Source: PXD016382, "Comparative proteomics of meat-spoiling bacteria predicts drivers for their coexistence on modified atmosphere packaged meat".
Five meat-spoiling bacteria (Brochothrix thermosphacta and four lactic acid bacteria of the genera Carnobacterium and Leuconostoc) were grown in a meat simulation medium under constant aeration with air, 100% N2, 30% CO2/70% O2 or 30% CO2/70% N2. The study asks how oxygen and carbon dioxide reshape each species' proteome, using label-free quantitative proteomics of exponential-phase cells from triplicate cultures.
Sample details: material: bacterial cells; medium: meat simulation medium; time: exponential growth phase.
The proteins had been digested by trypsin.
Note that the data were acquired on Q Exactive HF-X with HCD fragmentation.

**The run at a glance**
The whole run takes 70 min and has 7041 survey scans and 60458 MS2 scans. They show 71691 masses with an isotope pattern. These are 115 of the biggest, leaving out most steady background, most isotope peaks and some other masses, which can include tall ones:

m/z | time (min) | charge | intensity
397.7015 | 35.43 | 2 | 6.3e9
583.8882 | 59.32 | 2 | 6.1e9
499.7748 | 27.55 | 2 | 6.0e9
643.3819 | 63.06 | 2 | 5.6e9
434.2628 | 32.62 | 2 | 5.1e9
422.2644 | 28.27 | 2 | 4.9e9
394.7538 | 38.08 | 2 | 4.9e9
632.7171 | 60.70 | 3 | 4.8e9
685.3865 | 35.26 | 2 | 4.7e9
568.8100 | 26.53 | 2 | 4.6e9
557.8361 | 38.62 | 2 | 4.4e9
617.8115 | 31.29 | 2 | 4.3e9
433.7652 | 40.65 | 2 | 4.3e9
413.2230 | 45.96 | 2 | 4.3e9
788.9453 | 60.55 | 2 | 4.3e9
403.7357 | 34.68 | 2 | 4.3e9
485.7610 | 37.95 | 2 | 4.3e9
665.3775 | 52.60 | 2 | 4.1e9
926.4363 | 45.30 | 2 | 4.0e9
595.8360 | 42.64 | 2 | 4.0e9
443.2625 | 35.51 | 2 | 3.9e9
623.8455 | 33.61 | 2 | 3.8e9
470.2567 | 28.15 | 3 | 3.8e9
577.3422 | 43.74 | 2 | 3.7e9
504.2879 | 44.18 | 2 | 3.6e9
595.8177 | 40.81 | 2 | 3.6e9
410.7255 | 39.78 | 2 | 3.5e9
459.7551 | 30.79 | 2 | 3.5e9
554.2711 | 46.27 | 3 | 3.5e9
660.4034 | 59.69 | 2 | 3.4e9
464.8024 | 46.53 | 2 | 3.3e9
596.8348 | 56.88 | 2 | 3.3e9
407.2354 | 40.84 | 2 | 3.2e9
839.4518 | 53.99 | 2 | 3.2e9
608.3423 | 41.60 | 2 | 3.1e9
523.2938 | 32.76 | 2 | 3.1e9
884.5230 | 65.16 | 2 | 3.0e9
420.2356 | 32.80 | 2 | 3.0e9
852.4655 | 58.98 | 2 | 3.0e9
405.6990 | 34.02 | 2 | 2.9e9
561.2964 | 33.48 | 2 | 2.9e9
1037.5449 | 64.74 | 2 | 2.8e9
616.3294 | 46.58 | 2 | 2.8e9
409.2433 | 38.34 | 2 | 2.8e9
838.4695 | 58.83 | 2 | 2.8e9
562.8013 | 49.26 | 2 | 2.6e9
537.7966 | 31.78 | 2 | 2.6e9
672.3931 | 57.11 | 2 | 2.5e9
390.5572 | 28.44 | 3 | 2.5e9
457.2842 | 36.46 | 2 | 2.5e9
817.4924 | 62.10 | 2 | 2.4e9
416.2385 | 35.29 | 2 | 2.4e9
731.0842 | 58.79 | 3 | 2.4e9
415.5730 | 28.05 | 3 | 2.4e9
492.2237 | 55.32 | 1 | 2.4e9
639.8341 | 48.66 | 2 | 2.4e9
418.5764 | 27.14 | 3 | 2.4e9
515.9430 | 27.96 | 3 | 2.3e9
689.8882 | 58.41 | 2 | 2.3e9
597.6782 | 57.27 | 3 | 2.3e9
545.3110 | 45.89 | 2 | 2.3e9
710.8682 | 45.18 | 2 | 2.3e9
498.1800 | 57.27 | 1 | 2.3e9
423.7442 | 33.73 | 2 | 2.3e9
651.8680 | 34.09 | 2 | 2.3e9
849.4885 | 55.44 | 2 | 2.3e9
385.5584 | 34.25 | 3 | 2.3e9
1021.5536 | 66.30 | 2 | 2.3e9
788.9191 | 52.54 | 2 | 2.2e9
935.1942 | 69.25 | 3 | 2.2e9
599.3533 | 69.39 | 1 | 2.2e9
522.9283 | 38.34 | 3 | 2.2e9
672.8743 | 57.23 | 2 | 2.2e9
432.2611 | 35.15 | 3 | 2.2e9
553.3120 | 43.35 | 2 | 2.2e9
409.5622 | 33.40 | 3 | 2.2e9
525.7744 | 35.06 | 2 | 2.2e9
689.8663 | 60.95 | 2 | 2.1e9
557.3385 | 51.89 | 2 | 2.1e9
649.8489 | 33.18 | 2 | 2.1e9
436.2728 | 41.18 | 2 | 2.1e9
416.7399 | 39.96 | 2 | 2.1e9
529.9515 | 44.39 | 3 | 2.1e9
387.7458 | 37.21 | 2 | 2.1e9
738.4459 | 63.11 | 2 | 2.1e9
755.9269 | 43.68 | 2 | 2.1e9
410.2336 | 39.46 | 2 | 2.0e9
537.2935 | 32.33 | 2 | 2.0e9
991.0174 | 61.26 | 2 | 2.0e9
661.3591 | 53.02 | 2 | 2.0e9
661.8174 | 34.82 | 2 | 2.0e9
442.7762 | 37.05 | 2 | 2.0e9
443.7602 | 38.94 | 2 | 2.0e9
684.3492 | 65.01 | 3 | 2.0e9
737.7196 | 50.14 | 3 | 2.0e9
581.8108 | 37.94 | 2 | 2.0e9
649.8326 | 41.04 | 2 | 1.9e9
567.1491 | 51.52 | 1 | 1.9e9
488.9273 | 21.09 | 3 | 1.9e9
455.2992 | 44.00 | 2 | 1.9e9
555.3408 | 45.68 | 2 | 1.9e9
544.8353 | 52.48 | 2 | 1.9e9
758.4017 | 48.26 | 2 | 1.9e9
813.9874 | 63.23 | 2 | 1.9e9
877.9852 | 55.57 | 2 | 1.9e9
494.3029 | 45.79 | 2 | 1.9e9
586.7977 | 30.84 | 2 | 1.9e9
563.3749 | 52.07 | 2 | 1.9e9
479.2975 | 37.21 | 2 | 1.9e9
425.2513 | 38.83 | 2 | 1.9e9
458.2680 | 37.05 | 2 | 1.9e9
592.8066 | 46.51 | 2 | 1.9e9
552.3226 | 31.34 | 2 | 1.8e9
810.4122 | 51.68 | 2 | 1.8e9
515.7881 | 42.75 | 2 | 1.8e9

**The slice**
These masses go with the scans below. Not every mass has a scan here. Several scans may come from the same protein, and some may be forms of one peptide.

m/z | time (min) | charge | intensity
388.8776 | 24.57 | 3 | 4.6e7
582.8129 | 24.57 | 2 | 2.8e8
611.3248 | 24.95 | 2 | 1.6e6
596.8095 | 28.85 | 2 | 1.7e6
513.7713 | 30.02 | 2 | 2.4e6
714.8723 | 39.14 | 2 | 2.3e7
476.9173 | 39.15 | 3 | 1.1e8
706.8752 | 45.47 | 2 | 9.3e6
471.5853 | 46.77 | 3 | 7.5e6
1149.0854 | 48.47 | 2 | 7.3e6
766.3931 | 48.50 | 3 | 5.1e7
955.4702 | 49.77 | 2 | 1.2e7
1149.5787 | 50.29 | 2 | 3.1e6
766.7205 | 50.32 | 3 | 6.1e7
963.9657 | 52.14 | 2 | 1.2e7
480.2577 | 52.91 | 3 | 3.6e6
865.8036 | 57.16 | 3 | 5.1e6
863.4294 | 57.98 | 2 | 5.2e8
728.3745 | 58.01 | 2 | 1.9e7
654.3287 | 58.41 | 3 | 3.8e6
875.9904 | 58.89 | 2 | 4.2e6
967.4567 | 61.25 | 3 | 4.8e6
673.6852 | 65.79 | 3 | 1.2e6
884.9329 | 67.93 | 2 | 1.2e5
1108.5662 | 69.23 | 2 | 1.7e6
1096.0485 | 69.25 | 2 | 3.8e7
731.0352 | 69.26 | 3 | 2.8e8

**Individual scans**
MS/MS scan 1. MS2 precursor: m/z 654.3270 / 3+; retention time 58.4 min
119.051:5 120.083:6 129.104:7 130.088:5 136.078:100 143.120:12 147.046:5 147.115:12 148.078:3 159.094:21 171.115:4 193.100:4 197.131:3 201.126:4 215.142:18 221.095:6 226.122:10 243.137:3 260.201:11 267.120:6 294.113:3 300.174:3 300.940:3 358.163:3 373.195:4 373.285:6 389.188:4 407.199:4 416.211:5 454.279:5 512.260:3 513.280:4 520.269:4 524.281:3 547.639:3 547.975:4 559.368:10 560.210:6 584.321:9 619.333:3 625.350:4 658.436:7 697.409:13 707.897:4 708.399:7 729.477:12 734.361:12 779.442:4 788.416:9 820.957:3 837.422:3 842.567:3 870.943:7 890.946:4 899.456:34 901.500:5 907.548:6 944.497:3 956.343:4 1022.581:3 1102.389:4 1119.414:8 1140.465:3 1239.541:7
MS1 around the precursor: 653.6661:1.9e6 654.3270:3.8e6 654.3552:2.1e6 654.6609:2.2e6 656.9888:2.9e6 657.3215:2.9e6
Interpreted peaks: 136.078 imm Y, 899.456 y16^2+, 159.094 imm W, 147.115 y1, 729.477 y6, 143.120 int. AV-28, 260.201 y2, 559.368 y4, 1119.414 b10, 129.104 y1-18, 870.943 y15^2+, 658.436 y5, 708.399 y12^2+ 13C, 560.210 b10^2+, 373.285 y3, 221.095 b2, 130.088 y1-17, 193.100 a2, 707.897 y12^2+, 1102.389 b10-17, 890.946 y16-17^2+, 171.115 int. AV, 842.567 y7, 300.174 int. WL
Match: YGN[-17.0265]NDDRADDIAVWLLK, 0.35; else YGNN[-17.0265]DDRADDIAVWLLK, 0.35
From: Formate acetyltransferase (CNY62_04630, A0A291KJ35), if the peptide is right

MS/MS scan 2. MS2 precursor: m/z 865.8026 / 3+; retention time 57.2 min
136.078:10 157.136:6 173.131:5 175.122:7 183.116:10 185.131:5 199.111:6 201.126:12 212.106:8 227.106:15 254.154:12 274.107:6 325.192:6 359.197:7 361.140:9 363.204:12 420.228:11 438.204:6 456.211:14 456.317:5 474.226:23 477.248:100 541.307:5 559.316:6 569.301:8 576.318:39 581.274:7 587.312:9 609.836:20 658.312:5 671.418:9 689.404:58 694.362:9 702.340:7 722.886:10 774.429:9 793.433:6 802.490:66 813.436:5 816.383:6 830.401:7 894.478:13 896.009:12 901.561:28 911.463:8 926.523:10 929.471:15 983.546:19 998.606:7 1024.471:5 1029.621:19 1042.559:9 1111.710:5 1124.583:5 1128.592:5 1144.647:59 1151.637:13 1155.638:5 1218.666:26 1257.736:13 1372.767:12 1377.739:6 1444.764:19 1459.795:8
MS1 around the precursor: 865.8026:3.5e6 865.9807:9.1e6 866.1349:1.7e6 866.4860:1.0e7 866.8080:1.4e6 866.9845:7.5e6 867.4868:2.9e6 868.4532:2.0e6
Interpreted peaks: 576.318 b11^2+, 1218.666 y10, 609.836 y10^2+, 1444.764 y12, 983.546 b9, 1151.637 b11, 894.478 y7, 363.204 y3, 926.523 b8, 722.886 y12^2+, 694.362 y5, 175.122 y1, 581.274 y4, 325.192 int. PNL, 438.204 int. PEPN, 793.433 y6, 1377.739 b13, 813.436 b7
Match: FLHTLSNLGPAPEPNLTVLW[+31.9898]STR, 0.90
From: Formate acetyltransferase (CNY62_04630, A0A291KJ35)

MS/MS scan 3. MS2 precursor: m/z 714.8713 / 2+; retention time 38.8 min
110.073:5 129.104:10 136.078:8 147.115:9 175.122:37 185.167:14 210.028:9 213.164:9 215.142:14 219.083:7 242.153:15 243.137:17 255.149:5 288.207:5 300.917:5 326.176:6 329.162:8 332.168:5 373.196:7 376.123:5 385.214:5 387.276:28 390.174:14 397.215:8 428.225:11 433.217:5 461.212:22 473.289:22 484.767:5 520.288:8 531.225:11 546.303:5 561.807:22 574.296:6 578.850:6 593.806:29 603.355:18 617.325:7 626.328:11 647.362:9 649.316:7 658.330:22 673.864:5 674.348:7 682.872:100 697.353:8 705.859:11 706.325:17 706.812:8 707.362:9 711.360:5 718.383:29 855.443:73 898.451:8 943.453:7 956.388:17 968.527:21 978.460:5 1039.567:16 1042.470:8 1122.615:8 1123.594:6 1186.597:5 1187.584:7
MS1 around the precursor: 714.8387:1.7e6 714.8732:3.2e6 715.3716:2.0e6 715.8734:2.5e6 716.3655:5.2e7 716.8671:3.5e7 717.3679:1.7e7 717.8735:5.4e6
Interpreted peaks: 682.872 precursor-64^2+, 855.443 y7, 175.122 y1, 718.383 y6, 593.806 y10^2+, 387.276 y3, 658.330 y11^2+, 561.807 y10-64^2+, 461.212 b4, 968.527 y8, 603.355 y5, 243.137 b2, 1039.567 y9, 215.142 a2, 390.174 b3, 185.167 int. VL-28, 428.225 y7^2+, 705.859 precursor-18^2+, 626.328 y11-64^2+, 213.164 int. VL, 647.362 b6-64, 1042.470 b9, 520.288 y9^2+, 397.215 b4-64, 219.083 int. M[+15.9949]A, 574.296 b5, 326.176 b3-64, 1186.597 y10, 711.360 b6, 110.073 imm H, 288.207 y2, 546.303 a5, 433.217 a4, 332.168 int. M[+15.9949]AL, 484.767 y8^2+, 978.460 b9-64
Match: IEM[+15.9949]ALHDTDVLR, 0.99
From: Formate acetyltransferase (CNY62_04630, A0A291KJ35)

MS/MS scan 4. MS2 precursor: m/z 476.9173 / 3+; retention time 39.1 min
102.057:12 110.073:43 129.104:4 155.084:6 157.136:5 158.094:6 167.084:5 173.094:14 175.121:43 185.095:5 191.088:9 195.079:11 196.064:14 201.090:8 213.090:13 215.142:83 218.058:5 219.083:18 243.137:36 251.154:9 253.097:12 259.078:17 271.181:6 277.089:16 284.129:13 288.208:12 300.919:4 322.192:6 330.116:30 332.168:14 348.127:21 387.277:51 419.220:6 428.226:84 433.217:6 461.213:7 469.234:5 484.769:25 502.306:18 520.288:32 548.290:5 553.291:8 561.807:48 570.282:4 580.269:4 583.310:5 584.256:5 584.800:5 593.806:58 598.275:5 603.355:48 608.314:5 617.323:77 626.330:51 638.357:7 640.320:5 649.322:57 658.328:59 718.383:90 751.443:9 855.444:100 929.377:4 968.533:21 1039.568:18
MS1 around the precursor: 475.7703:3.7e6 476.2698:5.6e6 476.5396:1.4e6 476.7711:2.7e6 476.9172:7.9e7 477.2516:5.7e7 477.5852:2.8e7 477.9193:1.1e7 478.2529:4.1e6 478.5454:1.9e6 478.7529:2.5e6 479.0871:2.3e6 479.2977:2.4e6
Same neutral mass as scan 3, in a different charge state and at about the same time. The peaks in common include that scan's y7, y7^2+, y8, y8^2+, y9, y9^2+, y10^2+ and y11^2+.
Interpreted peaks: 855.444 y7, 718.383 y6, 428.226 y7^2+, 215.142 a2, 658.328 y11^2+, 593.806 y10^2+, 649.322 y11-18^2+, 626.330 y11-64^2+, 387.277 y3, 561.807 y10-64^2+, 603.355 y5, 175.121 y1, 110.073 imm H, 243.137 b2, 520.288 y9^2+, 330.116 int. EM[+15.9949]A-18, 484.769 y8^2+, 348.127 int. EM[+15.9949]A, 968.533 y8, 502.306 y4, 1039.568 y9, 219.083 int. M[+15.9949]A, 259.078 int. EM[+15.9949]-18, 277.089 int. EM[+15.9949], 332.168 int. M[+15.9949]AL, 102.057 imm E, 253.097 int. HD, 288.208 y2, 191.088 int. M[+15.9949]A-28, 251.154 int. LH, 461.213 b4, 271.181 y2-17, 158.094 y1-17, 419.220 y7-18^2+, 433.217 a4, 322.192 int. ALH, 584.800 y10-18^2+
Match: IEM[+15.9949]ALHDTDVLR, 0.99
From: Formate acetyltransferase (CNY62_04630, A0A291KJ35)

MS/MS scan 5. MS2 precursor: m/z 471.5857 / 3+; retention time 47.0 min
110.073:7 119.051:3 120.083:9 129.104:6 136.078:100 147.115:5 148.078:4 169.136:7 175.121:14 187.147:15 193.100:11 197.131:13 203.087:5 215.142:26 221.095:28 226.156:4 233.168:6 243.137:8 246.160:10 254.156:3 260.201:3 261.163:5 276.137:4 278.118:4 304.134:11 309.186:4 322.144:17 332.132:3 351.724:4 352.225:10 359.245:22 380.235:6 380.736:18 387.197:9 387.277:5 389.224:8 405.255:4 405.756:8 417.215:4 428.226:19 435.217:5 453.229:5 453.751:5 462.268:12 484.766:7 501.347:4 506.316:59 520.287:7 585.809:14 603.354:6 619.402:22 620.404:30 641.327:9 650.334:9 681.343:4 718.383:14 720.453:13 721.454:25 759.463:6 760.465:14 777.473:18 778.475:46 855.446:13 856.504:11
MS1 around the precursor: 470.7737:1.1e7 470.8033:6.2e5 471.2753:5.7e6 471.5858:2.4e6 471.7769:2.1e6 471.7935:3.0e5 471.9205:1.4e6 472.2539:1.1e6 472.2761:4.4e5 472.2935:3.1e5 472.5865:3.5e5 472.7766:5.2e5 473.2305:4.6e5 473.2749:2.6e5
Relative to scan 3, this peptide measures about 15.99 Da lighter. Shared peaks include that scan's y1, y3, y5, y6, y7, y7^2+, y8^2+ and y9^2+. Moved by the same mass, divided by the ion's charge: that scan's y10^2+ to 585.809, y11^2+ to 650.334.
Interpreted peaks: 215.142 a2, 428.226 y7^2+, 175.121 y1, 585.809 y10^2+, 718.383 y6, 855.446 y7, 650.334 y11^2+, 641.327 y11-18^2+, 243.137 b2, 110.073 imm H, 484.766 y8^2+, 520.287 y9^2+, 603.354 y5, 387.277 y3
Match: IEMALHDTDVLR, 0.99
From: Formate acetyltransferase (CNY62_04630, A0A291KJ35)
Further peaks fit a co-eluting peptide: YGTLFIAR, charge 2, m/z 470.77; its peaks: 221.095 b2, 246.160 y2, 322.144 b3, 359.245 y3, 506.316 y4, 619.402 y5, 720.453 y6, 777.473 y7

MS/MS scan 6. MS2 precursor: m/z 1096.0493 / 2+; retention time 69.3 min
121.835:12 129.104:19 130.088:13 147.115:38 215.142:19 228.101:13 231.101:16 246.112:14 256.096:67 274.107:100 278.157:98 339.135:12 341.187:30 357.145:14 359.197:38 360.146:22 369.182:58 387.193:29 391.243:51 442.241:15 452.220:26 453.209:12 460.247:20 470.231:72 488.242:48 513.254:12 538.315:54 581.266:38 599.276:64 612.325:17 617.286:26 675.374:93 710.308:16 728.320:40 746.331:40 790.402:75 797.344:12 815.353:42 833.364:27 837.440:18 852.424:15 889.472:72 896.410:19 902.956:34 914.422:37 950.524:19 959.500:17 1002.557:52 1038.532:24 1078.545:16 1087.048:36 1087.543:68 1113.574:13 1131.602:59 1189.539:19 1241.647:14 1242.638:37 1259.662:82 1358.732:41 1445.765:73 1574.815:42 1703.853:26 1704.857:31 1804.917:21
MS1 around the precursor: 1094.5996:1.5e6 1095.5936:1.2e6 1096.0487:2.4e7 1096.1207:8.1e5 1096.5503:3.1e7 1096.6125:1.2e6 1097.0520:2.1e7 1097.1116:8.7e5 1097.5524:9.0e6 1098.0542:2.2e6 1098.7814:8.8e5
Interpreted peaks: 274.107 b3, 278.157 y2, 675.374 y5, 1259.662 y10, 790.402 y6, 1445.765 y12, 470.231 b5-18, 889.472 y7, 1087.543 precursor-17^2+, 256.096 b3-18, 599.276 b6-18, 1131.602 y9, 369.182 b4-18, 538.315 y4, 1002.557 y8, 391.243 y3, 488.242 b5, 1574.815 y13, 815.353 b8-18, 1358.732 y11, 746.331 b7, 728.320 b7-18, 359.197 a4, 147.115 y1, 1242.638 y10-17, 914.422 b9-18, 1087.048 precursor-18^2+, 902.956 y15^2+, 1704.857 y14 13C, 387.193 b4, 833.364 b8, 1703.853 y14, 617.286 b6, 1038.532 y18^2+, 360.146 int. TEE, 1804.917 y15, 460.247 a5, 215.142 int. TL, 1189.539 b11, 129.104 y1-18, 959.500 y16^2+, 231.101 int. TE, 852.424 y14^2+, 1241.647 y10-18, 246.112 a3, 130.088 y1-17, 513.254 int. DHFI
Match: N[+0.9840]GTLTEESVQEIVDHFIMK, 0.99
From: Formate acetyltransferase (CNY62_04630, A0A291KJ35)

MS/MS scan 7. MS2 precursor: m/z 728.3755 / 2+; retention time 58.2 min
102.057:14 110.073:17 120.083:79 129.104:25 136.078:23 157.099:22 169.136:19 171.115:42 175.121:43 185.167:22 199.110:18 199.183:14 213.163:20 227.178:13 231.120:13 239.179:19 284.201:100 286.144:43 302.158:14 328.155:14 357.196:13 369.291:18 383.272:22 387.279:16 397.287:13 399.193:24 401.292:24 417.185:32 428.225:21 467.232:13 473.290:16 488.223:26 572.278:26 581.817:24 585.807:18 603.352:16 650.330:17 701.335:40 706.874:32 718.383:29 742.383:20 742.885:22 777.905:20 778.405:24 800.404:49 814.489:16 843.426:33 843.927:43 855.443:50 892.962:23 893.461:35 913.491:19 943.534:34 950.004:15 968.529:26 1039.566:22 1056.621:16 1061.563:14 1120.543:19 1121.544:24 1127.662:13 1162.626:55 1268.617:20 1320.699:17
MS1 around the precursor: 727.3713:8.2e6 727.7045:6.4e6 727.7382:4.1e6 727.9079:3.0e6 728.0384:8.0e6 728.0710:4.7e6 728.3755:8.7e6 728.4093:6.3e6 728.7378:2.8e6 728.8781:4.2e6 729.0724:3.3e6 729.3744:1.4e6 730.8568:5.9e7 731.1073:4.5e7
Relative to scan 5, this peptide measures about 43.00 Da heavier. Recurring here: scan 5's y1, y3, y5, y6, y7, y7^2+, y10^2+ and y11^2+. Moved by the same mass: that scan's b2 to 286.144.
Interpreted peaks: 855.443 y7, 175.121 y1, 286.144 b2, 417.185 b3, 718.383 y6, 488.223 b4, 968.529 y8, 129.104 a1, 1039.566 y9, 157.099 b1, 428.225 y7^2+, 585.807 y10^2+, 650.330 y11^2+, 110.073 imm H, 603.352 y5, 387.279 y3, 102.057 imm E, 467.232 int. LHDT
Match: [+43.0058]-IEMALHDTDVLR, 0.85
From: Formate acetyltransferase (CNY62_04630, A0A291KJ35)

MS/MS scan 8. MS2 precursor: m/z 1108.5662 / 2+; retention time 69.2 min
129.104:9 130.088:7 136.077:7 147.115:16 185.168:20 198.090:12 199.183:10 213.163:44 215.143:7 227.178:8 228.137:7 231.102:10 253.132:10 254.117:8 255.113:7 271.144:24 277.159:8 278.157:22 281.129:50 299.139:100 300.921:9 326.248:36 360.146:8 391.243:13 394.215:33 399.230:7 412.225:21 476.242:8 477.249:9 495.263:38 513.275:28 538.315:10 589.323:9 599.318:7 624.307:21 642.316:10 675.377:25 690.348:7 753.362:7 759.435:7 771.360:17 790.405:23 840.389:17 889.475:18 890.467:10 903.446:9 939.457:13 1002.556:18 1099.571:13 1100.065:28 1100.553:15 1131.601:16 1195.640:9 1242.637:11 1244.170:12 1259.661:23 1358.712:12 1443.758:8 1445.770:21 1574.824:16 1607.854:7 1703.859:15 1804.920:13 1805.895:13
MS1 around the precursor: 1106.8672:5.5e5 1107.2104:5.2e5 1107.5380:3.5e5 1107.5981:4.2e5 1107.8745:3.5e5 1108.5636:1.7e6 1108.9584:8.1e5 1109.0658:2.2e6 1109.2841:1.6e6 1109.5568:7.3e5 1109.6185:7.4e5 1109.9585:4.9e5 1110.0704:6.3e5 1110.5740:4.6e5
Against scan 6, the neutral mass is about 25.03 Da heavier. The peaks in common include scan 6's y7, y8, y9, y10, y12, y13, y14 and y15. Moved by the same mass: that scan's b3 to 299.139, b4 to 412.225, b5 to 513.275, b6 to 642.316, b7 to 771.360.
Interpreted peaks: 299.139 b3, 281.129 b3-18, 213.163 int. IV, 495.263 b5-18, 394.215 b4-18, 513.275 b5, 1100.065 precursor-17^2+, 675.377 y5, 271.144 a3, 1259.661 y10, 790.405 y6, 278.157 y2, 624.307 b6-18, 1445.770 y12, 412.225 b4, 185.168 int. IV-28, 889.475 y7, 1002.556 y8, 840.389 b8-18, 771.360 b7, 1131.601 y9, 147.115 y1, 1574.824 y13, 1703.859 y14, 1099.571 precursor-18^2+, 1804.920 y15, 391.243 y3, 939.457 b9-18, 198.090 b2, 1242.637 y10-17, 538.315 y4, 231.102 int. TE, 642.316 b6, 129.104 y1-18, 360.146 int. TEE, 753.362 b7-18, 130.088 y1-17, 228.137 int. VQ, 215.143 int. TL
Match: [+26.0157]-NGTLTEESVQEIVDHFIMK, 0.90
From: Formate acetyltransferase (CNY62_04630, A0A291KJ35)

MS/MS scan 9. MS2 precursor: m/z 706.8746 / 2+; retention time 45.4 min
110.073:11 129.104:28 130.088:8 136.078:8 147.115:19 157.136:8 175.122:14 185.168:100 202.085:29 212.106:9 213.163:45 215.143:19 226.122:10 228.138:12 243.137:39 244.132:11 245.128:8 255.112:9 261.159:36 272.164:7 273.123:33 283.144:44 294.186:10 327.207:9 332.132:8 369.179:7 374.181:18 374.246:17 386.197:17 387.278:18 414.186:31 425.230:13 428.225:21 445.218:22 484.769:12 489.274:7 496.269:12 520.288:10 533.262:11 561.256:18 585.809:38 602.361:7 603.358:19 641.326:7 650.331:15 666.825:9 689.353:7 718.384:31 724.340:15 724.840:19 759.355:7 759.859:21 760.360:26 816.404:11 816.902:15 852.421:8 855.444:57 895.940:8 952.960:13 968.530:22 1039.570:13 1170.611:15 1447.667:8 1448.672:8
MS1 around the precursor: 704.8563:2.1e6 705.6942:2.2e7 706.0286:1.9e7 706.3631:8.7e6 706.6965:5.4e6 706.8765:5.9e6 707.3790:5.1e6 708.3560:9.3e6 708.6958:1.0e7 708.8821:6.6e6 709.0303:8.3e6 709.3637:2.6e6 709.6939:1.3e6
The same neutral mass as scan 5, in a different charge state, but 2 min earlier. The peaks in common include scan 5's y5, y6, y7, y7^2+, y8^2+, y9^2+, y10^2+ and y11^2+.
Interpreted peaks: 855.444 y7, 243.137 b2, 585.809 y10^2+, 718.384 y6, 968.530 y8, 445.218 b4, 428.225 y7^2+, 215.143 a2, 603.358 y5, 387.278 y3, 374.181 b3, 650.331 y11^2+, 1170.611 y10, 175.122 y1, 1039.570 y9, 484.769 y8^2+, 110.073 imm H, 520.288 y9^2+, 332.132 int. EMA, 641.326 y11-18^2+
Match: IEMALHDTDVLR, 0.99
From: Formate acetyltransferase (CNY62_04630, A0A291KJ35)

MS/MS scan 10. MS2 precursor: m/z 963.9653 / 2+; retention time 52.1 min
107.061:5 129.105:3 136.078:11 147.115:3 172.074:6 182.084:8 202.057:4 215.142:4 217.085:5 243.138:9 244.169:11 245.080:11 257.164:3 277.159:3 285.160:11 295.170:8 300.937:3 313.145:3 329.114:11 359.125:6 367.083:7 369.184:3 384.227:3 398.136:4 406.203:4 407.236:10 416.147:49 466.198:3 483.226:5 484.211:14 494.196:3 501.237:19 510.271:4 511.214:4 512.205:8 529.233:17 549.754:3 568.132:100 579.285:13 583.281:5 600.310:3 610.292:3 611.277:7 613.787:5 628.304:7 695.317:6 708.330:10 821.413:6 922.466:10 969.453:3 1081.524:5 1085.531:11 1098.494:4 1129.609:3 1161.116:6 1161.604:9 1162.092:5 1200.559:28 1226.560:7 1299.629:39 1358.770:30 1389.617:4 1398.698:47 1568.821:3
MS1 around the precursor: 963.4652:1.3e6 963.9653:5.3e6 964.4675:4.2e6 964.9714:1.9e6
Interpreted peaks: 416.147 b4, 1398.698 y12, 1299.629 y11, 1200.559 y10, 501.237 a5, 529.233 b5, 579.285 y5, 136.078 imm Y, 245.080 b2, 1085.531 y9, 285.160 int. NGI, 244.169 y2, 708.330 y6, 407.236 y3, 922.466 y8, 243.138 int. IE, 512.205 b5-17, 611.277 b6-17, 628.304 b6, 172.074 int. NG, 359.125 b3, 821.413 y7, 217.085 a2, 398.136 b4-18, 215.142 int. TI, 600.310 a6, 384.227 int. NGIV, 610.292 b6-18, 129.105 y1-18, 147.115 y1
Match: DENGIVVDYTIEGDYPK, 0.99
From: Formate acetyltransferase (CNY62_04630, A0A291KJ35)

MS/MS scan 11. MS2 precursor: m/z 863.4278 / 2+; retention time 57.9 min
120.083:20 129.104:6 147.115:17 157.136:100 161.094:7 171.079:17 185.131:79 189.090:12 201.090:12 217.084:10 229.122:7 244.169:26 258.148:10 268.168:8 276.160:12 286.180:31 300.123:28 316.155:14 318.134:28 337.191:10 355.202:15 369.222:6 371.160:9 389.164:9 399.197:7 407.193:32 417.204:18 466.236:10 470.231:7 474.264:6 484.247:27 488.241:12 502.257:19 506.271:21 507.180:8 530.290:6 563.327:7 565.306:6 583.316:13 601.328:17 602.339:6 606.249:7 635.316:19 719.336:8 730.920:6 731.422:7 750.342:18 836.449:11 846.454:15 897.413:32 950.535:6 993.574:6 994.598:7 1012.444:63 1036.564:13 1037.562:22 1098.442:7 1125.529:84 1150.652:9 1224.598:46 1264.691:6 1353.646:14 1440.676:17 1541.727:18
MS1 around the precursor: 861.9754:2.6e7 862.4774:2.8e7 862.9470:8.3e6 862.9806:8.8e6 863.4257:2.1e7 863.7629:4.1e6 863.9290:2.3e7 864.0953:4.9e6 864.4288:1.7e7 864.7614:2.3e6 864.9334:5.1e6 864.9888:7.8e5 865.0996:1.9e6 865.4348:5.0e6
Interpreted peaks: 157.136 a2, 1125.529 y9, 185.131 b2, 1012.444 y8, 1224.598 y10, 897.413 y7, 286.180 b3, 300.123 int. TSE-18, 318.134 int. TSE, 484.247 b5-18, 506.271 y4, 120.083 imm F, 502.257 b5, 635.316 y5, 417.204 int. TSEV, 750.342 y6, 1541.727 y13, 171.079 int. TS-18, 147.115 y1, 1440.676 y12, 601.328 b6, 355.202 b4-18, 316.155 int. SEV, 1353.646 y11, 583.316 b6-18, 189.090 int. TS, 276.160 y2, 217.084 int. SE, 258.148 y2-18, 268.168 b3-18, 507.180 int. DFDE, 229.122 int. EV, 161.094 int. TS-28, 129.104 y1-18, 474.264 a5
Match: AITSEVLDFDEVMEK, 0.99
From: Formate acetyltransferase (CNY62_04630, A0A291KJ35)

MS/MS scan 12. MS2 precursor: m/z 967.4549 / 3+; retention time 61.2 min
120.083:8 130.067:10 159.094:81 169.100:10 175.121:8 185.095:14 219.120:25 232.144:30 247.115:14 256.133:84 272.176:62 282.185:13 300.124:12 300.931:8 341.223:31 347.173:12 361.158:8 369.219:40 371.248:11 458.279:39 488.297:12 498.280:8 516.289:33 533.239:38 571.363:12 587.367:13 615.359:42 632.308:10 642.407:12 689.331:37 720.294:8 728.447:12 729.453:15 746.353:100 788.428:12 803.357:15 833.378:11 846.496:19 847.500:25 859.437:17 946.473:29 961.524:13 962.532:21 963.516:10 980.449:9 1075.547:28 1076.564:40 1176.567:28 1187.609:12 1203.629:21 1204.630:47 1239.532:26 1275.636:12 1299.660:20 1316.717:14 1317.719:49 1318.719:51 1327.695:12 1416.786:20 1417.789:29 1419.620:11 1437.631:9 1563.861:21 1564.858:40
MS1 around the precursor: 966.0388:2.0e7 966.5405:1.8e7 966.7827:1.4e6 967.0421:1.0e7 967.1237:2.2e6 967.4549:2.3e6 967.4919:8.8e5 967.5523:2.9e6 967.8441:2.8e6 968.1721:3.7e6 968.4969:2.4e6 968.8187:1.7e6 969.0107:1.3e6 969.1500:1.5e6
Interpreted peaks: 746.353 y8, 159.094 imm W, 533.239 y5, 689.331 y7, 232.144 y2, 946.473 y10, 1176.567 y12, 1239.532 b11, 859.437 y9, 1275.636 y13, 347.173 y3, 833.378 b7, 1419.620 b13-18, 632.308 y6, 1437.631 b13, 980.449 b8, 120.083 imm F, 175.121 y1, 720.294 b6
Match: TPDYNELFSGDPTWVTESIGGVGEDGR isolated at M+2, 0.99
From: Formate acetyltransferase (CNY62_04630, A0A291KJ35)

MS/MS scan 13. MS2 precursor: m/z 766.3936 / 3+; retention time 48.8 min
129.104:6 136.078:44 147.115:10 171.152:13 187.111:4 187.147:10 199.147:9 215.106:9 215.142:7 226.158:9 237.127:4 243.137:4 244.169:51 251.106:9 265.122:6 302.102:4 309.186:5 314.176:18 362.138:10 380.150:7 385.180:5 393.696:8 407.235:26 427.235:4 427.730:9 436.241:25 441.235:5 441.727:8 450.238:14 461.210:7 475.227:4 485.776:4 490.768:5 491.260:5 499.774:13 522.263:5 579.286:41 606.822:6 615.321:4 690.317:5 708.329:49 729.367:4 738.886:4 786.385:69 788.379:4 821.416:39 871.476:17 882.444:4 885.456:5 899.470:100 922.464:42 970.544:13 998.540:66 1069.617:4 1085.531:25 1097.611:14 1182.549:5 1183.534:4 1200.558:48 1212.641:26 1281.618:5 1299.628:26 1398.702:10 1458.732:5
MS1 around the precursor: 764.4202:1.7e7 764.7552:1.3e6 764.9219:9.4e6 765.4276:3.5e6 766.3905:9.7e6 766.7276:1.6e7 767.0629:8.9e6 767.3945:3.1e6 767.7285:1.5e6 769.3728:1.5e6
Against scan 10, the neutral mass is about 370.24 Da heavier. Recurring here: that scan's y5, y6, y7, y8, y9, y10, y11 and y12. Shifted by that mass: scan 10's b2 to 615.321 (b5 here), b3 to 729.367 (b6 here), b4 to 786.385 (b7 here), b5 to 899.470 (b8 here), b6 to 998.540 (b9 here).
Interpreted peaks: 899.470 b8, 786.385 b7, 998.540 b9, 244.169 y2, 708.329 y6, 1200.558 y10, 136.078 imm Y, 922.464 y8, 579.286 y5, 821.416 y7, 407.235 y3, 1212.641 b11, 1299.628 y11, 1085.531 y9, 314.176 int. VVD, 871.476 a8, 450.238 b8^2+, 1097.611 b10, 970.544 a9, 171.152 int. VV-28, 499.774 b9^2+, 187.147 a2, 362.138 int. DYT-18, 147.115 y1, 1398.702 y12, 199.147 int. VV, 215.106 int. VD, 226.158 y2-18, 393.696 b7^2+, 441.727 b8-17^2+, 215.142 b2, 380.150 int. DYT, 606.822 b11^2+, 265.122 int. YT, 129.104 y1-18, 1182.549 y10-18, 522.263 y4, 441.235 b8-18^2+, 690.317 y6-18, 1281.618 y11-18, 491.260 b9-17^2+, 385.180 b7-17^2+, 490.768 b9-18^2+, 1458.732 b13-18, 729.367 b6, 882.444 b8-17, 615.321 b5, 738.886 b13^2+, 237.127 int. YT-28, 1183.534 y10-17, 187.111 int. VD-28, 1069.617 a10, 243.137 int. IE, 302.102 int. EGD
Match: TIRDENGIVVDYTIEGDYPK, 0.99
From: Formate acetyltransferase (CNY62_04630, A0A291KJ35)

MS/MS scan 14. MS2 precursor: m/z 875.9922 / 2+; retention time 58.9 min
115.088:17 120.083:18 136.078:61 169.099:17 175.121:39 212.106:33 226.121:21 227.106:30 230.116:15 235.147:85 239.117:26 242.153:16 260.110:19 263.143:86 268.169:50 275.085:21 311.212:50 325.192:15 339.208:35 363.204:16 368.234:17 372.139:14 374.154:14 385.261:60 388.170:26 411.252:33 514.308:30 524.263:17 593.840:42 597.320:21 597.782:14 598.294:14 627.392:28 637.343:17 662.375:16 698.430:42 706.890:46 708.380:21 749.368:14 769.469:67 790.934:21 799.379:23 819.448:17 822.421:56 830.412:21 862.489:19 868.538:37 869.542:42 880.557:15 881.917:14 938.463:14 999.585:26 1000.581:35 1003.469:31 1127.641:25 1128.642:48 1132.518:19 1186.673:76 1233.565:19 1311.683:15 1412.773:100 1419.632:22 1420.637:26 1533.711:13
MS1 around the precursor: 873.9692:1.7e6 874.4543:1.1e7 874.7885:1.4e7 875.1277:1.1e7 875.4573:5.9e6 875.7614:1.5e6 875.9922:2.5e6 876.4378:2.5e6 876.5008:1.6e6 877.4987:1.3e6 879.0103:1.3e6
Interpreted peaks: 1412.773 y12, 1186.673 y10, 268.169 b3, 311.212 a4, 706.890 y12^2+, 593.840 y10^2+, 175.121 y1, 339.208 b4, 790.934 y14^2+, 226.121 int. GPA, 862.489 y7, 819.448 y15^2+, 662.375 y5, 363.204 y3, 325.192 int. PNL
Match: LGPAPEPNLTVLWSTR, 0.99
From: Formate acetyltransferase (CNY62_04630, A0A291KJ35)

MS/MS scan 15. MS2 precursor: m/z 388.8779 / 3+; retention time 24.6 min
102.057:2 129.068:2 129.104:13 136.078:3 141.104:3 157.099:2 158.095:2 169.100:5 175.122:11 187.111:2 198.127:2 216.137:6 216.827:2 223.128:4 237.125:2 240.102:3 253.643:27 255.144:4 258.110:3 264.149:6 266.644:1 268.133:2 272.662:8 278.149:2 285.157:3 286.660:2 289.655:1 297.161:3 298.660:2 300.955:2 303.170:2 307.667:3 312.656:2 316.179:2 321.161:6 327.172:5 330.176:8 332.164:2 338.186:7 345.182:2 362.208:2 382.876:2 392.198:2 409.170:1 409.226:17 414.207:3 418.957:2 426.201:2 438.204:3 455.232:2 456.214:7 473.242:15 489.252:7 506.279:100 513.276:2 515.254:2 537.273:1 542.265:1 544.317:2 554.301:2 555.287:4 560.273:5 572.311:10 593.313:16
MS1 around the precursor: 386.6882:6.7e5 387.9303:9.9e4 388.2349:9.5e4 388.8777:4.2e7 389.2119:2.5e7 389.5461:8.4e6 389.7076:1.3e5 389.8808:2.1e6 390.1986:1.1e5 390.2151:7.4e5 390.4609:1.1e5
Interpreted peaks: 506.279 y4, 253.643 y4^2+, 409.226 y3, 593.313 y5, 473.242 b4, 175.122 y1, 572.311 b5, 330.176 b6^2+, 338.186 y2, 456.214 b4-17, 489.252 y4-17, 216.137 b2, 321.161 y2-17, 169.100 int. PA, 327.172 b3-18, 555.287 b5-17, 258.110 int. EQ, 297.161 y5^2+, 136.078 imm Y, 240.102 int. EQ-18, 141.104 int. PA-28, 237.125 b4^2+, 554.301 b5-18, 455.232 b4-18, 187.111 int. VS, 345.182 b3, 278.149 b5-17^2+, 392.198 y3-17, 102.057 imm E, 544.317 a5, 286.660 b5^2+, 158.095 y1-17, 332.164 int. PAY, 198.127 b2-18, 382.876 precursor-18^3+
Match: SKEQVSPAYR, 0.98
From: Formate acetyltransferase (CNY62_04630, A0A291KJ35)

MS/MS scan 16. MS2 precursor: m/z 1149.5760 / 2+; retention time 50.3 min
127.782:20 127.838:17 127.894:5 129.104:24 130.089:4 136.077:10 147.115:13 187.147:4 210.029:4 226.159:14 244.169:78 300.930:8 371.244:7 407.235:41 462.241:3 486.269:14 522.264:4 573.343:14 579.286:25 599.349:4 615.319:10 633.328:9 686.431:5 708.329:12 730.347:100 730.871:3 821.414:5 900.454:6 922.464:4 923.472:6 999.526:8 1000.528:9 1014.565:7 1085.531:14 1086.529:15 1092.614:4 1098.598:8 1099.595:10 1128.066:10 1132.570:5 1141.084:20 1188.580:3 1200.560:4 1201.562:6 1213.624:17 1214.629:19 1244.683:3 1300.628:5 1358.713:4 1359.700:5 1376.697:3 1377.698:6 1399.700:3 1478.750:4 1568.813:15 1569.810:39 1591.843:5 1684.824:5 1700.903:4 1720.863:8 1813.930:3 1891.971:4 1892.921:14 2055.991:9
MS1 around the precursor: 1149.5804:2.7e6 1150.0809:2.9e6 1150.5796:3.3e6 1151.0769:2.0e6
Against scan 13, the neutral mass is about 0.98 Da heavier. The peaks in common include that scan's y3, y4, y5, y6, y7, y8, y9 and y10. Shifted by that mass: that scan's b6 to 730.347, b8 to 900.454, b9 to 999.526, b10 to 1098.598, b11 to 1213.624.
Interpreted peaks: 730.347 b6, 244.169 y2, 407.235 y3, 579.286 y5, 129.104 y1-18, 1214.629 b11 13C, 1213.624 b11, 1086.529 y9 13C, 1568.813 y14, 1085.531 y9, 226.159 y2-18, 147.115 y1, 708.329 y6, 1099.595 b10 13C, 136.077 imm Y, 615.319 b5, 1000.528 b9 13C, 1098.598 b10, 999.526 b9, 371.244 b3, 1201.562 y10 13C, 900.454 b8, 821.414 y7, 1200.560 y10, 922.464 y8, 130.089 y1-17, 522.264 y4, 187.147 a2, 1376.697 b12
Match: TIRDEN[+0.9840]GIVVDYTIEGDYPK, 0.99
From: Formate acetyltransferase (CNY62_04630, A0A291KJ35)

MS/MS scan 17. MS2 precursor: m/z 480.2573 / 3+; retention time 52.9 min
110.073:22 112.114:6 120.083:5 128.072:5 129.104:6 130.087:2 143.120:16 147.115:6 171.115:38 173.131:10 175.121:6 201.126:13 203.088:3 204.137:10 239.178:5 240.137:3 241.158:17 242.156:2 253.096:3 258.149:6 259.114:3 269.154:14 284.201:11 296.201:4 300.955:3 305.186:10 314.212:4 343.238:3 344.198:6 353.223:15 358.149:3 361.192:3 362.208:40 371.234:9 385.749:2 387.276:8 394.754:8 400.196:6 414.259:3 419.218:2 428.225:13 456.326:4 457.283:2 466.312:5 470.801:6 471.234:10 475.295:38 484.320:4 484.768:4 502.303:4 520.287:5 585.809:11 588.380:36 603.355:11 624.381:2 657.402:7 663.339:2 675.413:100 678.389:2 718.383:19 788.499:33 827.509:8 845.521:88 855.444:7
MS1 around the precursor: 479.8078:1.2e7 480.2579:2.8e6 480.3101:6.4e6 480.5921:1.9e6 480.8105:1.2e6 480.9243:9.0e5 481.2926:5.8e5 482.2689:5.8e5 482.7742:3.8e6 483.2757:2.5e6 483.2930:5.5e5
Compared with scan 5, this peptide measures about 26.01 Da heavier. Recurring here: that scan's y3, y5, y6, y7, y7^2+, y8^2+, y9^2+ and y10^2+. Shifted by that mass: scan 5's b2 to 269.154.
Interpreted peaks: 110.073 imm H, 718.383 y6, 241.158 a2, 269.154 b2, 428.225 y7^2+, 603.355 y5, 585.809 y10^2+, 471.234 b4, 387.276 y3, 855.444 y7, 112.114 a1, 175.121 y1, 400.196 b3, 520.287 y9^2+, 484.768 y8^2+, 502.303 y4, 361.192 b6^2+, 419.218 y7-18^2+
Match: [+26.0157]-IEMALHDTDVLR, 0.65
From: Formate acetyltransferase (CNY62_04630, A0A291KJ35), if the peptide is right

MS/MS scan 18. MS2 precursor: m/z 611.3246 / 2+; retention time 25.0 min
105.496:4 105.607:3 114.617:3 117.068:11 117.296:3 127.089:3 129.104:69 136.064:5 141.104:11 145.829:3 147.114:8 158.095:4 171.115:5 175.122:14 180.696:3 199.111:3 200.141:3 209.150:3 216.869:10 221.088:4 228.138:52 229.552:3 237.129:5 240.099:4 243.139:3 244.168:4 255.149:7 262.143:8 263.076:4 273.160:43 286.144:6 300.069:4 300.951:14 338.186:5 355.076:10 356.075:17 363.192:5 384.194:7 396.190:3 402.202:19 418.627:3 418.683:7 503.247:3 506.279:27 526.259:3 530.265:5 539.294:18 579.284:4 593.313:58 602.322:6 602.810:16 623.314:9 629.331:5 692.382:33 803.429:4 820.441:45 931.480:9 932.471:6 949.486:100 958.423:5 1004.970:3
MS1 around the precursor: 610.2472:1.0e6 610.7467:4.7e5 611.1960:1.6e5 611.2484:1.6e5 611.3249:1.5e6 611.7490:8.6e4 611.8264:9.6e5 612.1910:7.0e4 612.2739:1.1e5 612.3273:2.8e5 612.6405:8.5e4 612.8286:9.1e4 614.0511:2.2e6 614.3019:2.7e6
Relative to scan 15, the neutral mass is about 57.02 Da heavier. Recurring here: that scan's y1, y2, y4 and y5. Moved by the same mass: that scan's b2 to 273.160, b3 to 402.202, b4 to 530.265, b5 to 629.331.
Interpreted peaks: 949.486 y8, 593.313 y5, 228.138 int. QV, 820.441 y7, 273.160 b2, 692.382 y6, 506.279 y4, 402.202 b3, 539.294 y9^2+, 602.810 precursor-17^2+, 175.122 y1, 117.068 a1, 931.480 y8-18, 384.194 b3-18, 255.149 b2-18, 602.322 precursor-18^2+, 629.331 b5, 530.265 b4, 338.186 y2, 158.095 y1-17, 200.141 int. QV-28
Match: [+57.0215]-SKEQVSPAYR, 0.80
From: Formate acetyltransferase (CNY62_04630, A0A291KJ35), if the peptide is right

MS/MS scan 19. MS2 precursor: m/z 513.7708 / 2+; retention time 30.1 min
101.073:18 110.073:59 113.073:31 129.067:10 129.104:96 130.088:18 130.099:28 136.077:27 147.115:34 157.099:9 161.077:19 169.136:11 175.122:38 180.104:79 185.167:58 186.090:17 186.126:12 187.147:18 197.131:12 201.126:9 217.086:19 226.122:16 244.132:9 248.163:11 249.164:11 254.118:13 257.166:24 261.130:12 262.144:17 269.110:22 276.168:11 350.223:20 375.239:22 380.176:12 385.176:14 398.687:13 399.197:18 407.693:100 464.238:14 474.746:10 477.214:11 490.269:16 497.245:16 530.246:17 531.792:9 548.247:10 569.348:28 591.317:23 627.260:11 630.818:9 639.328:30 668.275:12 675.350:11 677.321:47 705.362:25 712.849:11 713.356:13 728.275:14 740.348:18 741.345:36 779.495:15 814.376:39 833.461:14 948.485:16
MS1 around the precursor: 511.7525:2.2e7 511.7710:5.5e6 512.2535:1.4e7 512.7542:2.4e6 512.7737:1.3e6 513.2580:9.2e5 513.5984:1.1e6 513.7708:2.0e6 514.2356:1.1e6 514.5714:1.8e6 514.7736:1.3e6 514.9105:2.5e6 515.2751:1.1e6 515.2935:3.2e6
Interpreted peaks: 407.693 y6^2+, 129.104 y1-18, 110.073 imm H, 185.167 a2, 677.321 y5, 814.376 y6, 147.115 y1, 350.223 b3, 130.088 y1-17, 262.144 y2, 530.246 y4, 464.238 y7^2+, 398.687 y6-18^2+, 244.132 y2-18
Match: VIHFMHDK, 0.99
From: Formate acetyltransferase (CNY62_04630, A0A291KJ35)

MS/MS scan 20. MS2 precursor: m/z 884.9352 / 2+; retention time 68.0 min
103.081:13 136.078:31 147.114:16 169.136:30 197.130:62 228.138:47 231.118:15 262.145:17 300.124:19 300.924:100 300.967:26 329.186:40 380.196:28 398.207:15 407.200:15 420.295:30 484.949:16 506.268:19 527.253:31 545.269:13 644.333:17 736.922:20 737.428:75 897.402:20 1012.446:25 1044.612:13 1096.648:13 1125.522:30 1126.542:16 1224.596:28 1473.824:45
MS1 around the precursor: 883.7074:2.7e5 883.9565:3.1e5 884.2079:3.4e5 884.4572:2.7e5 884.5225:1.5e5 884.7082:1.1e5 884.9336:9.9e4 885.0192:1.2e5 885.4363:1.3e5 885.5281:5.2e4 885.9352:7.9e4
Compared with scan 11, the neutral mass is about 43.01 Da heavier. Shared peaks include that scan's y1, y4, y7, y8, y9 and y10. Moved by the same mass: scan 11's b3 to 329.186, b5 to 545.269, b6 to 644.333.
Interpreted peaks: 228.138 b2, 329.186 b3, 527.253 b5-18, 1125.522 y9, 1224.596 y10, 1012.446 y8, 897.402 y7, 506.268 y4, 644.333 b6, 147.114 y1, 398.207 b4-18, 407.200 y3, 545.269 b5
Match: [+43.0058]-AITSEVLDFDEVMEK, 0.90
From: Formate acetyltransferase (CNY62_04630, A0A291KJ35)

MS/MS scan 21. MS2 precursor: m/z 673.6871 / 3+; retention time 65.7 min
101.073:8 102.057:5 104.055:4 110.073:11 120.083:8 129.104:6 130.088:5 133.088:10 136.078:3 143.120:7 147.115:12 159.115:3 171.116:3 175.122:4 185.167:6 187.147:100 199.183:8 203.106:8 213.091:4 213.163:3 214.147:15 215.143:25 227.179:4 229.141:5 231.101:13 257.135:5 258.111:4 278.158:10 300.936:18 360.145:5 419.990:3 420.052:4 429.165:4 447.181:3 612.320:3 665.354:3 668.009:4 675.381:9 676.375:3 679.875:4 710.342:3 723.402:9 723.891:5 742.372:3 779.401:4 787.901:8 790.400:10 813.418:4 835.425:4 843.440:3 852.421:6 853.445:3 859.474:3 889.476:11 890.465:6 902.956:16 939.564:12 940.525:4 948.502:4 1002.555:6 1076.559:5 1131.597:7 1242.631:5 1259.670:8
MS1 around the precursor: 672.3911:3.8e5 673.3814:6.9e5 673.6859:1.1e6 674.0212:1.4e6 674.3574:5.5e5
Compared with scan 6, the neutral mass is about 172.04 Da lighter. Recurring here: that scan's y5, y6, y7, y8, y9, y10, y14^2+ and y15^2+. Shifted by that mass: that scan's b4 to 215.143 (b2 here).
Interpreted peaks: 187.147 a2, 215.143 b2, 902.956 y15^2+, 231.101 int. TE, 147.115 y1, 889.476 y7, 110.073 imm H, 278.158 y2, 790.400 y6, 675.381 y5, 101.073 imm Q, 787.901 y13^2+, 120.083 imm F, 1259.670 y10, 203.106 int. TE-28, 1131.597 y9, 185.167 int. IV-28, 852.421 y14^2+, 129.104 y1-18, 1002.555 y8, 360.145 int. TEE, 1242.631 y10-17, 102.057 imm E, 130.088 y1-17, 258.111 int. QE, 679.875 y11^2+, 104.055 imm M, 668.009 precursor-17^3+, 779.401 y13-17^2+, 213.091 int. TE-18, 213.163 int. IV, 843.440 y14-18^2+, 447.181 int. TEES, 742.372 b7-18
Match: TLTEESVQEIVDHFIMK, 0.99
From: Formate acetyltransferase (CNY62_04630, A0A291KJ35)

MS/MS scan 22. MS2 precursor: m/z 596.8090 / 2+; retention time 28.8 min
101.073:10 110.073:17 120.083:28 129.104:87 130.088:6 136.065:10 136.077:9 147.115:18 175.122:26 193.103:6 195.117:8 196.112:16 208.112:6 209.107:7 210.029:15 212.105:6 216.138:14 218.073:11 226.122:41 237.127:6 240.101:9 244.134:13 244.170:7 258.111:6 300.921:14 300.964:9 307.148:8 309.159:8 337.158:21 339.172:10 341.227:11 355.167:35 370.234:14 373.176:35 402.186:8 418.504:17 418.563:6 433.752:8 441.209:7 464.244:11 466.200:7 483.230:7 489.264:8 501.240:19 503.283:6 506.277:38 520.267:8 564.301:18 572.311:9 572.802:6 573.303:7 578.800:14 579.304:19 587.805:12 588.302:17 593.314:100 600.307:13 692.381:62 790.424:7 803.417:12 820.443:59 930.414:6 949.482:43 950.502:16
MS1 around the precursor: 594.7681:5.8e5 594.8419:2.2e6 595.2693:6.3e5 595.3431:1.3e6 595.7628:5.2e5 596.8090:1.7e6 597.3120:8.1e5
Relative to scan 15, this peptide measures about 27.99 Da heavier. The peaks in common include scan 15's y1, y4 and y5. Moved by the same mass: that scan's b2 to 244.134, b3 to 373.176, b4 to 501.240, b5 to 600.307.
Interpreted peaks: 593.314 y5, 692.381 y6, 820.443 y7, 949.482 y8, 226.122 b2-18, 506.277 y4, 355.167 b3-18, 373.176 b3, 175.122 y1, 501.240 b4, 588.302 precursor-17^2+, 216.138 a2, 600.307 b5, 244.134 b2, 587.805 precursor-18^2+, 803.417 y7-17, 101.073 imm Q, 136.077 imm Y, 572.311 a5, 240.101 int. EQ-18, 483.230 b4-18, 258.111 int. EQ
Match: [+27.9949]-SKEQVSPAYR, 0.75; else S[+27.9949]KEQVSPAYR, 0.10
From: Formate acetyltransferase (CNY62_04630, A0A291KJ35)

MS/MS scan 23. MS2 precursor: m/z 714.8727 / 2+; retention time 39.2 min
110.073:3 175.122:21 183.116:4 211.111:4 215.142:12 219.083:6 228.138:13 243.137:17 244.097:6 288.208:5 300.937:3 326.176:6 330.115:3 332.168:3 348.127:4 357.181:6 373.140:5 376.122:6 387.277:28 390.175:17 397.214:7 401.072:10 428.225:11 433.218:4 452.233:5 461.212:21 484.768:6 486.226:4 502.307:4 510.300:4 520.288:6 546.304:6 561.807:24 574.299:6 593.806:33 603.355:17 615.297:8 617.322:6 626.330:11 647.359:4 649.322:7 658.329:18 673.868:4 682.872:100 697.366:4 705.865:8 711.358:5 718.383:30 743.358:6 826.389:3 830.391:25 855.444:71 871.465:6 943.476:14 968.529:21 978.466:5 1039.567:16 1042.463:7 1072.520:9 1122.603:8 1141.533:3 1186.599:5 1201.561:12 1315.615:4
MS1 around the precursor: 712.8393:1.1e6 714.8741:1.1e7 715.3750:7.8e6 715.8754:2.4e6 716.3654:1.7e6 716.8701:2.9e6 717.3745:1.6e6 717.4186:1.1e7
The same neutral mass as scan 4, at another charge and at about the same time. Recurring here: scan 4's y7, y7^2+, y8, y8^2+, y9, y9^2+, y10^2+ and y11^2+.
Interpreted peaks: 682.872 precursor-64^2+, 855.444 y7, 593.806 y10^2+, 718.383 y6, 387.277 y3, 561.807 y10-64^2+, 968.529 y8, 461.212 b4, 175.122 y1, 658.329 y11^2+, 390.175 b3, 243.137 b2, 603.355 y5, 1039.567 y9, 215.142 a2, 428.225 y7^2+, 626.330 y11-64^2+, 705.865 precursor-18^2+, 1122.603 y10-64, 397.214 b4-64, 649.322 y11-18^2+, 1042.463 b9, 484.768 y8^2+, 219.083 int. M[+15.9949]A, 520.288 y9^2+, 574.299 b5, 546.304 a5, 326.176 b3-64, 711.358 b6, 288.208 y2, 978.466 b9-64, 1186.599 y10, 647.359 b6-64, 348.127 int. EM[+15.9949]A, 433.218 a4, 502.307 y4, 510.300 b5-64, 826.389 b7, 1141.533 b10, 110.073 imm H, 330.115 int. EM[+15.9949]A-18, 332.168 int. M[+15.9949]AL
Match: IEM[+15.9949]ALHDTDVLR, 0.99
From: Formate acetyltransferase (CNY62_04630, A0A291KJ35)
Further peaks fit a co-eluting peptide: INEELSQYNYR, charge 2, m/z 714.85; its peaks: 228.138 b2, 357.181 b3, 452.233 y3, 486.226 b4, 615.297 y4, 743.358 y5, 830.391 y6, 943.476 y7, 1072.520 y8, 1201.561 y9, 1315.615 y10

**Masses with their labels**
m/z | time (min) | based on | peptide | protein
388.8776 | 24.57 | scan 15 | SKEQVSPAYR | Formate acetyltransferase (A0A291KJ35)
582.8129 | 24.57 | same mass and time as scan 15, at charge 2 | SKEQVSPAYR | Formate acetyltransferase (A0A291KJ35)
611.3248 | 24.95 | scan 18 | [+57.0215]-SKEQVSPAYR (uncertain) | Formate acetyltransferase (A0A291KJ35), if the peptide is right
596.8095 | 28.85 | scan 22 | [+27.9949]-SKEQVSPAYR (site uncertain) | Formate acetyltransferase (A0A291KJ35)
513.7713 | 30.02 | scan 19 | VIHFMHDK | Formate acetyltransferase (A0A291KJ35)
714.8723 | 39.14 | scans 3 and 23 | IEM[+15.9949]ALHDTDVLR | Formate acetyltransferase (A0A291KJ35)
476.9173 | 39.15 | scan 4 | IEM[+15.9949]ALHDTDVLR | Formate acetyltransferase (A0A291KJ35)
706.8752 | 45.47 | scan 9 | IEMALHDTDVLR | Formate acetyltransferase (A0A291KJ35)
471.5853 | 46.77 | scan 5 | IEMALHDTDVLR | Formate acetyltransferase (A0A291KJ35)
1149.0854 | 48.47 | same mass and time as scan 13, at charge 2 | TIRDENGIVVDYTIEGDYPK | Formate acetyltransferase (A0A291KJ35)
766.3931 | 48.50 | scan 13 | TIRDENGIVVDYTIEGDYPK | Formate acetyltransferase (A0A291KJ35)
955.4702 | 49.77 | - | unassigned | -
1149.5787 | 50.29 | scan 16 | TIRDEN[+0.9840]GIVVDYTIEGDYPK | Formate acetyltransferase (A0A291KJ35)
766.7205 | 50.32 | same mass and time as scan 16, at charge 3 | TIRDEN[+0.9840]GIVVDYTIEGDYPK | Formate acetyltransferase (A0A291KJ35)
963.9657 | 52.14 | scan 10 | DENGIVVDYTIEGDYPK | Formate acetyltransferase (A0A291KJ35)
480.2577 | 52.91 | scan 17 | [+26.0157]-IEMALHDTDVLR (uncertain) | Formate acetyltransferase (A0A291KJ35), if the peptide is right
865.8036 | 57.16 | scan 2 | FLHTLSNLGPAPEPNLTVLW[+31.9898]STR | Formate acetyltransferase (A0A291KJ35)
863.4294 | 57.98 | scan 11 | AITSEVLDFDEVMEK | Formate acetyltransferase (A0A291KJ35)
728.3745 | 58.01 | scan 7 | [+43.0058]-IEMALHDTDVLR | Formate acetyltransferase (A0A291KJ35)
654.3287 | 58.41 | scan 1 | YGN[-17.0265]NDDRADDIAVWLLK (only a guess) | Formate acetyltransferase (A0A291KJ35), if the peptide is right
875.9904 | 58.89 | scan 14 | LGPAPEPNLTVLWSTR | Formate acetyltransferase (A0A291KJ35)
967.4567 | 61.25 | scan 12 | TPDYNELFSGDPTWVTESIGGVGEDGR isolated at M+2 | Formate acetyltransferase (A0A291KJ35)
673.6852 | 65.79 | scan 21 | TLTEESVQEIVDHFIMK | Formate acetyltransferase (A0A291KJ35)
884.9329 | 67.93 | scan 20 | [+43.0058]-AITSEVLDFDEVMEK | Formate acetyltransferase (A0A291KJ35)
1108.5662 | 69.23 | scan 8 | [+26.0157]-NGTLTEESVQEIVDHFIMK | Formate acetyltransferase (A0A291KJ35)
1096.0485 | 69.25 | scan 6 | N[+0.9840]GTLTEESVQEIVDHFIMK | Formate acetyltransferase (A0A291KJ35)
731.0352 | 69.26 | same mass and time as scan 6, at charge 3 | N[+0.9840]GTLTEESVQEIVDHFIMK | Formate acetyltransferase (A0A291KJ35)

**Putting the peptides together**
- Scans 2, 3, 4, 5, 6, 7, 8, 9, 10, 11, 12, 13, 14, 15, 16, 19, 20, 21, 22 and 23: 11 peptides of Formate acetyltransferase (CNY62_04630, A0A291KJ35). These scans cover residues 290-308, 317-343, 353-375, 450-474, 492-499, 505-516 and 542-561 of its 750 residues. Scans 1, 17 and 18 may belong here too.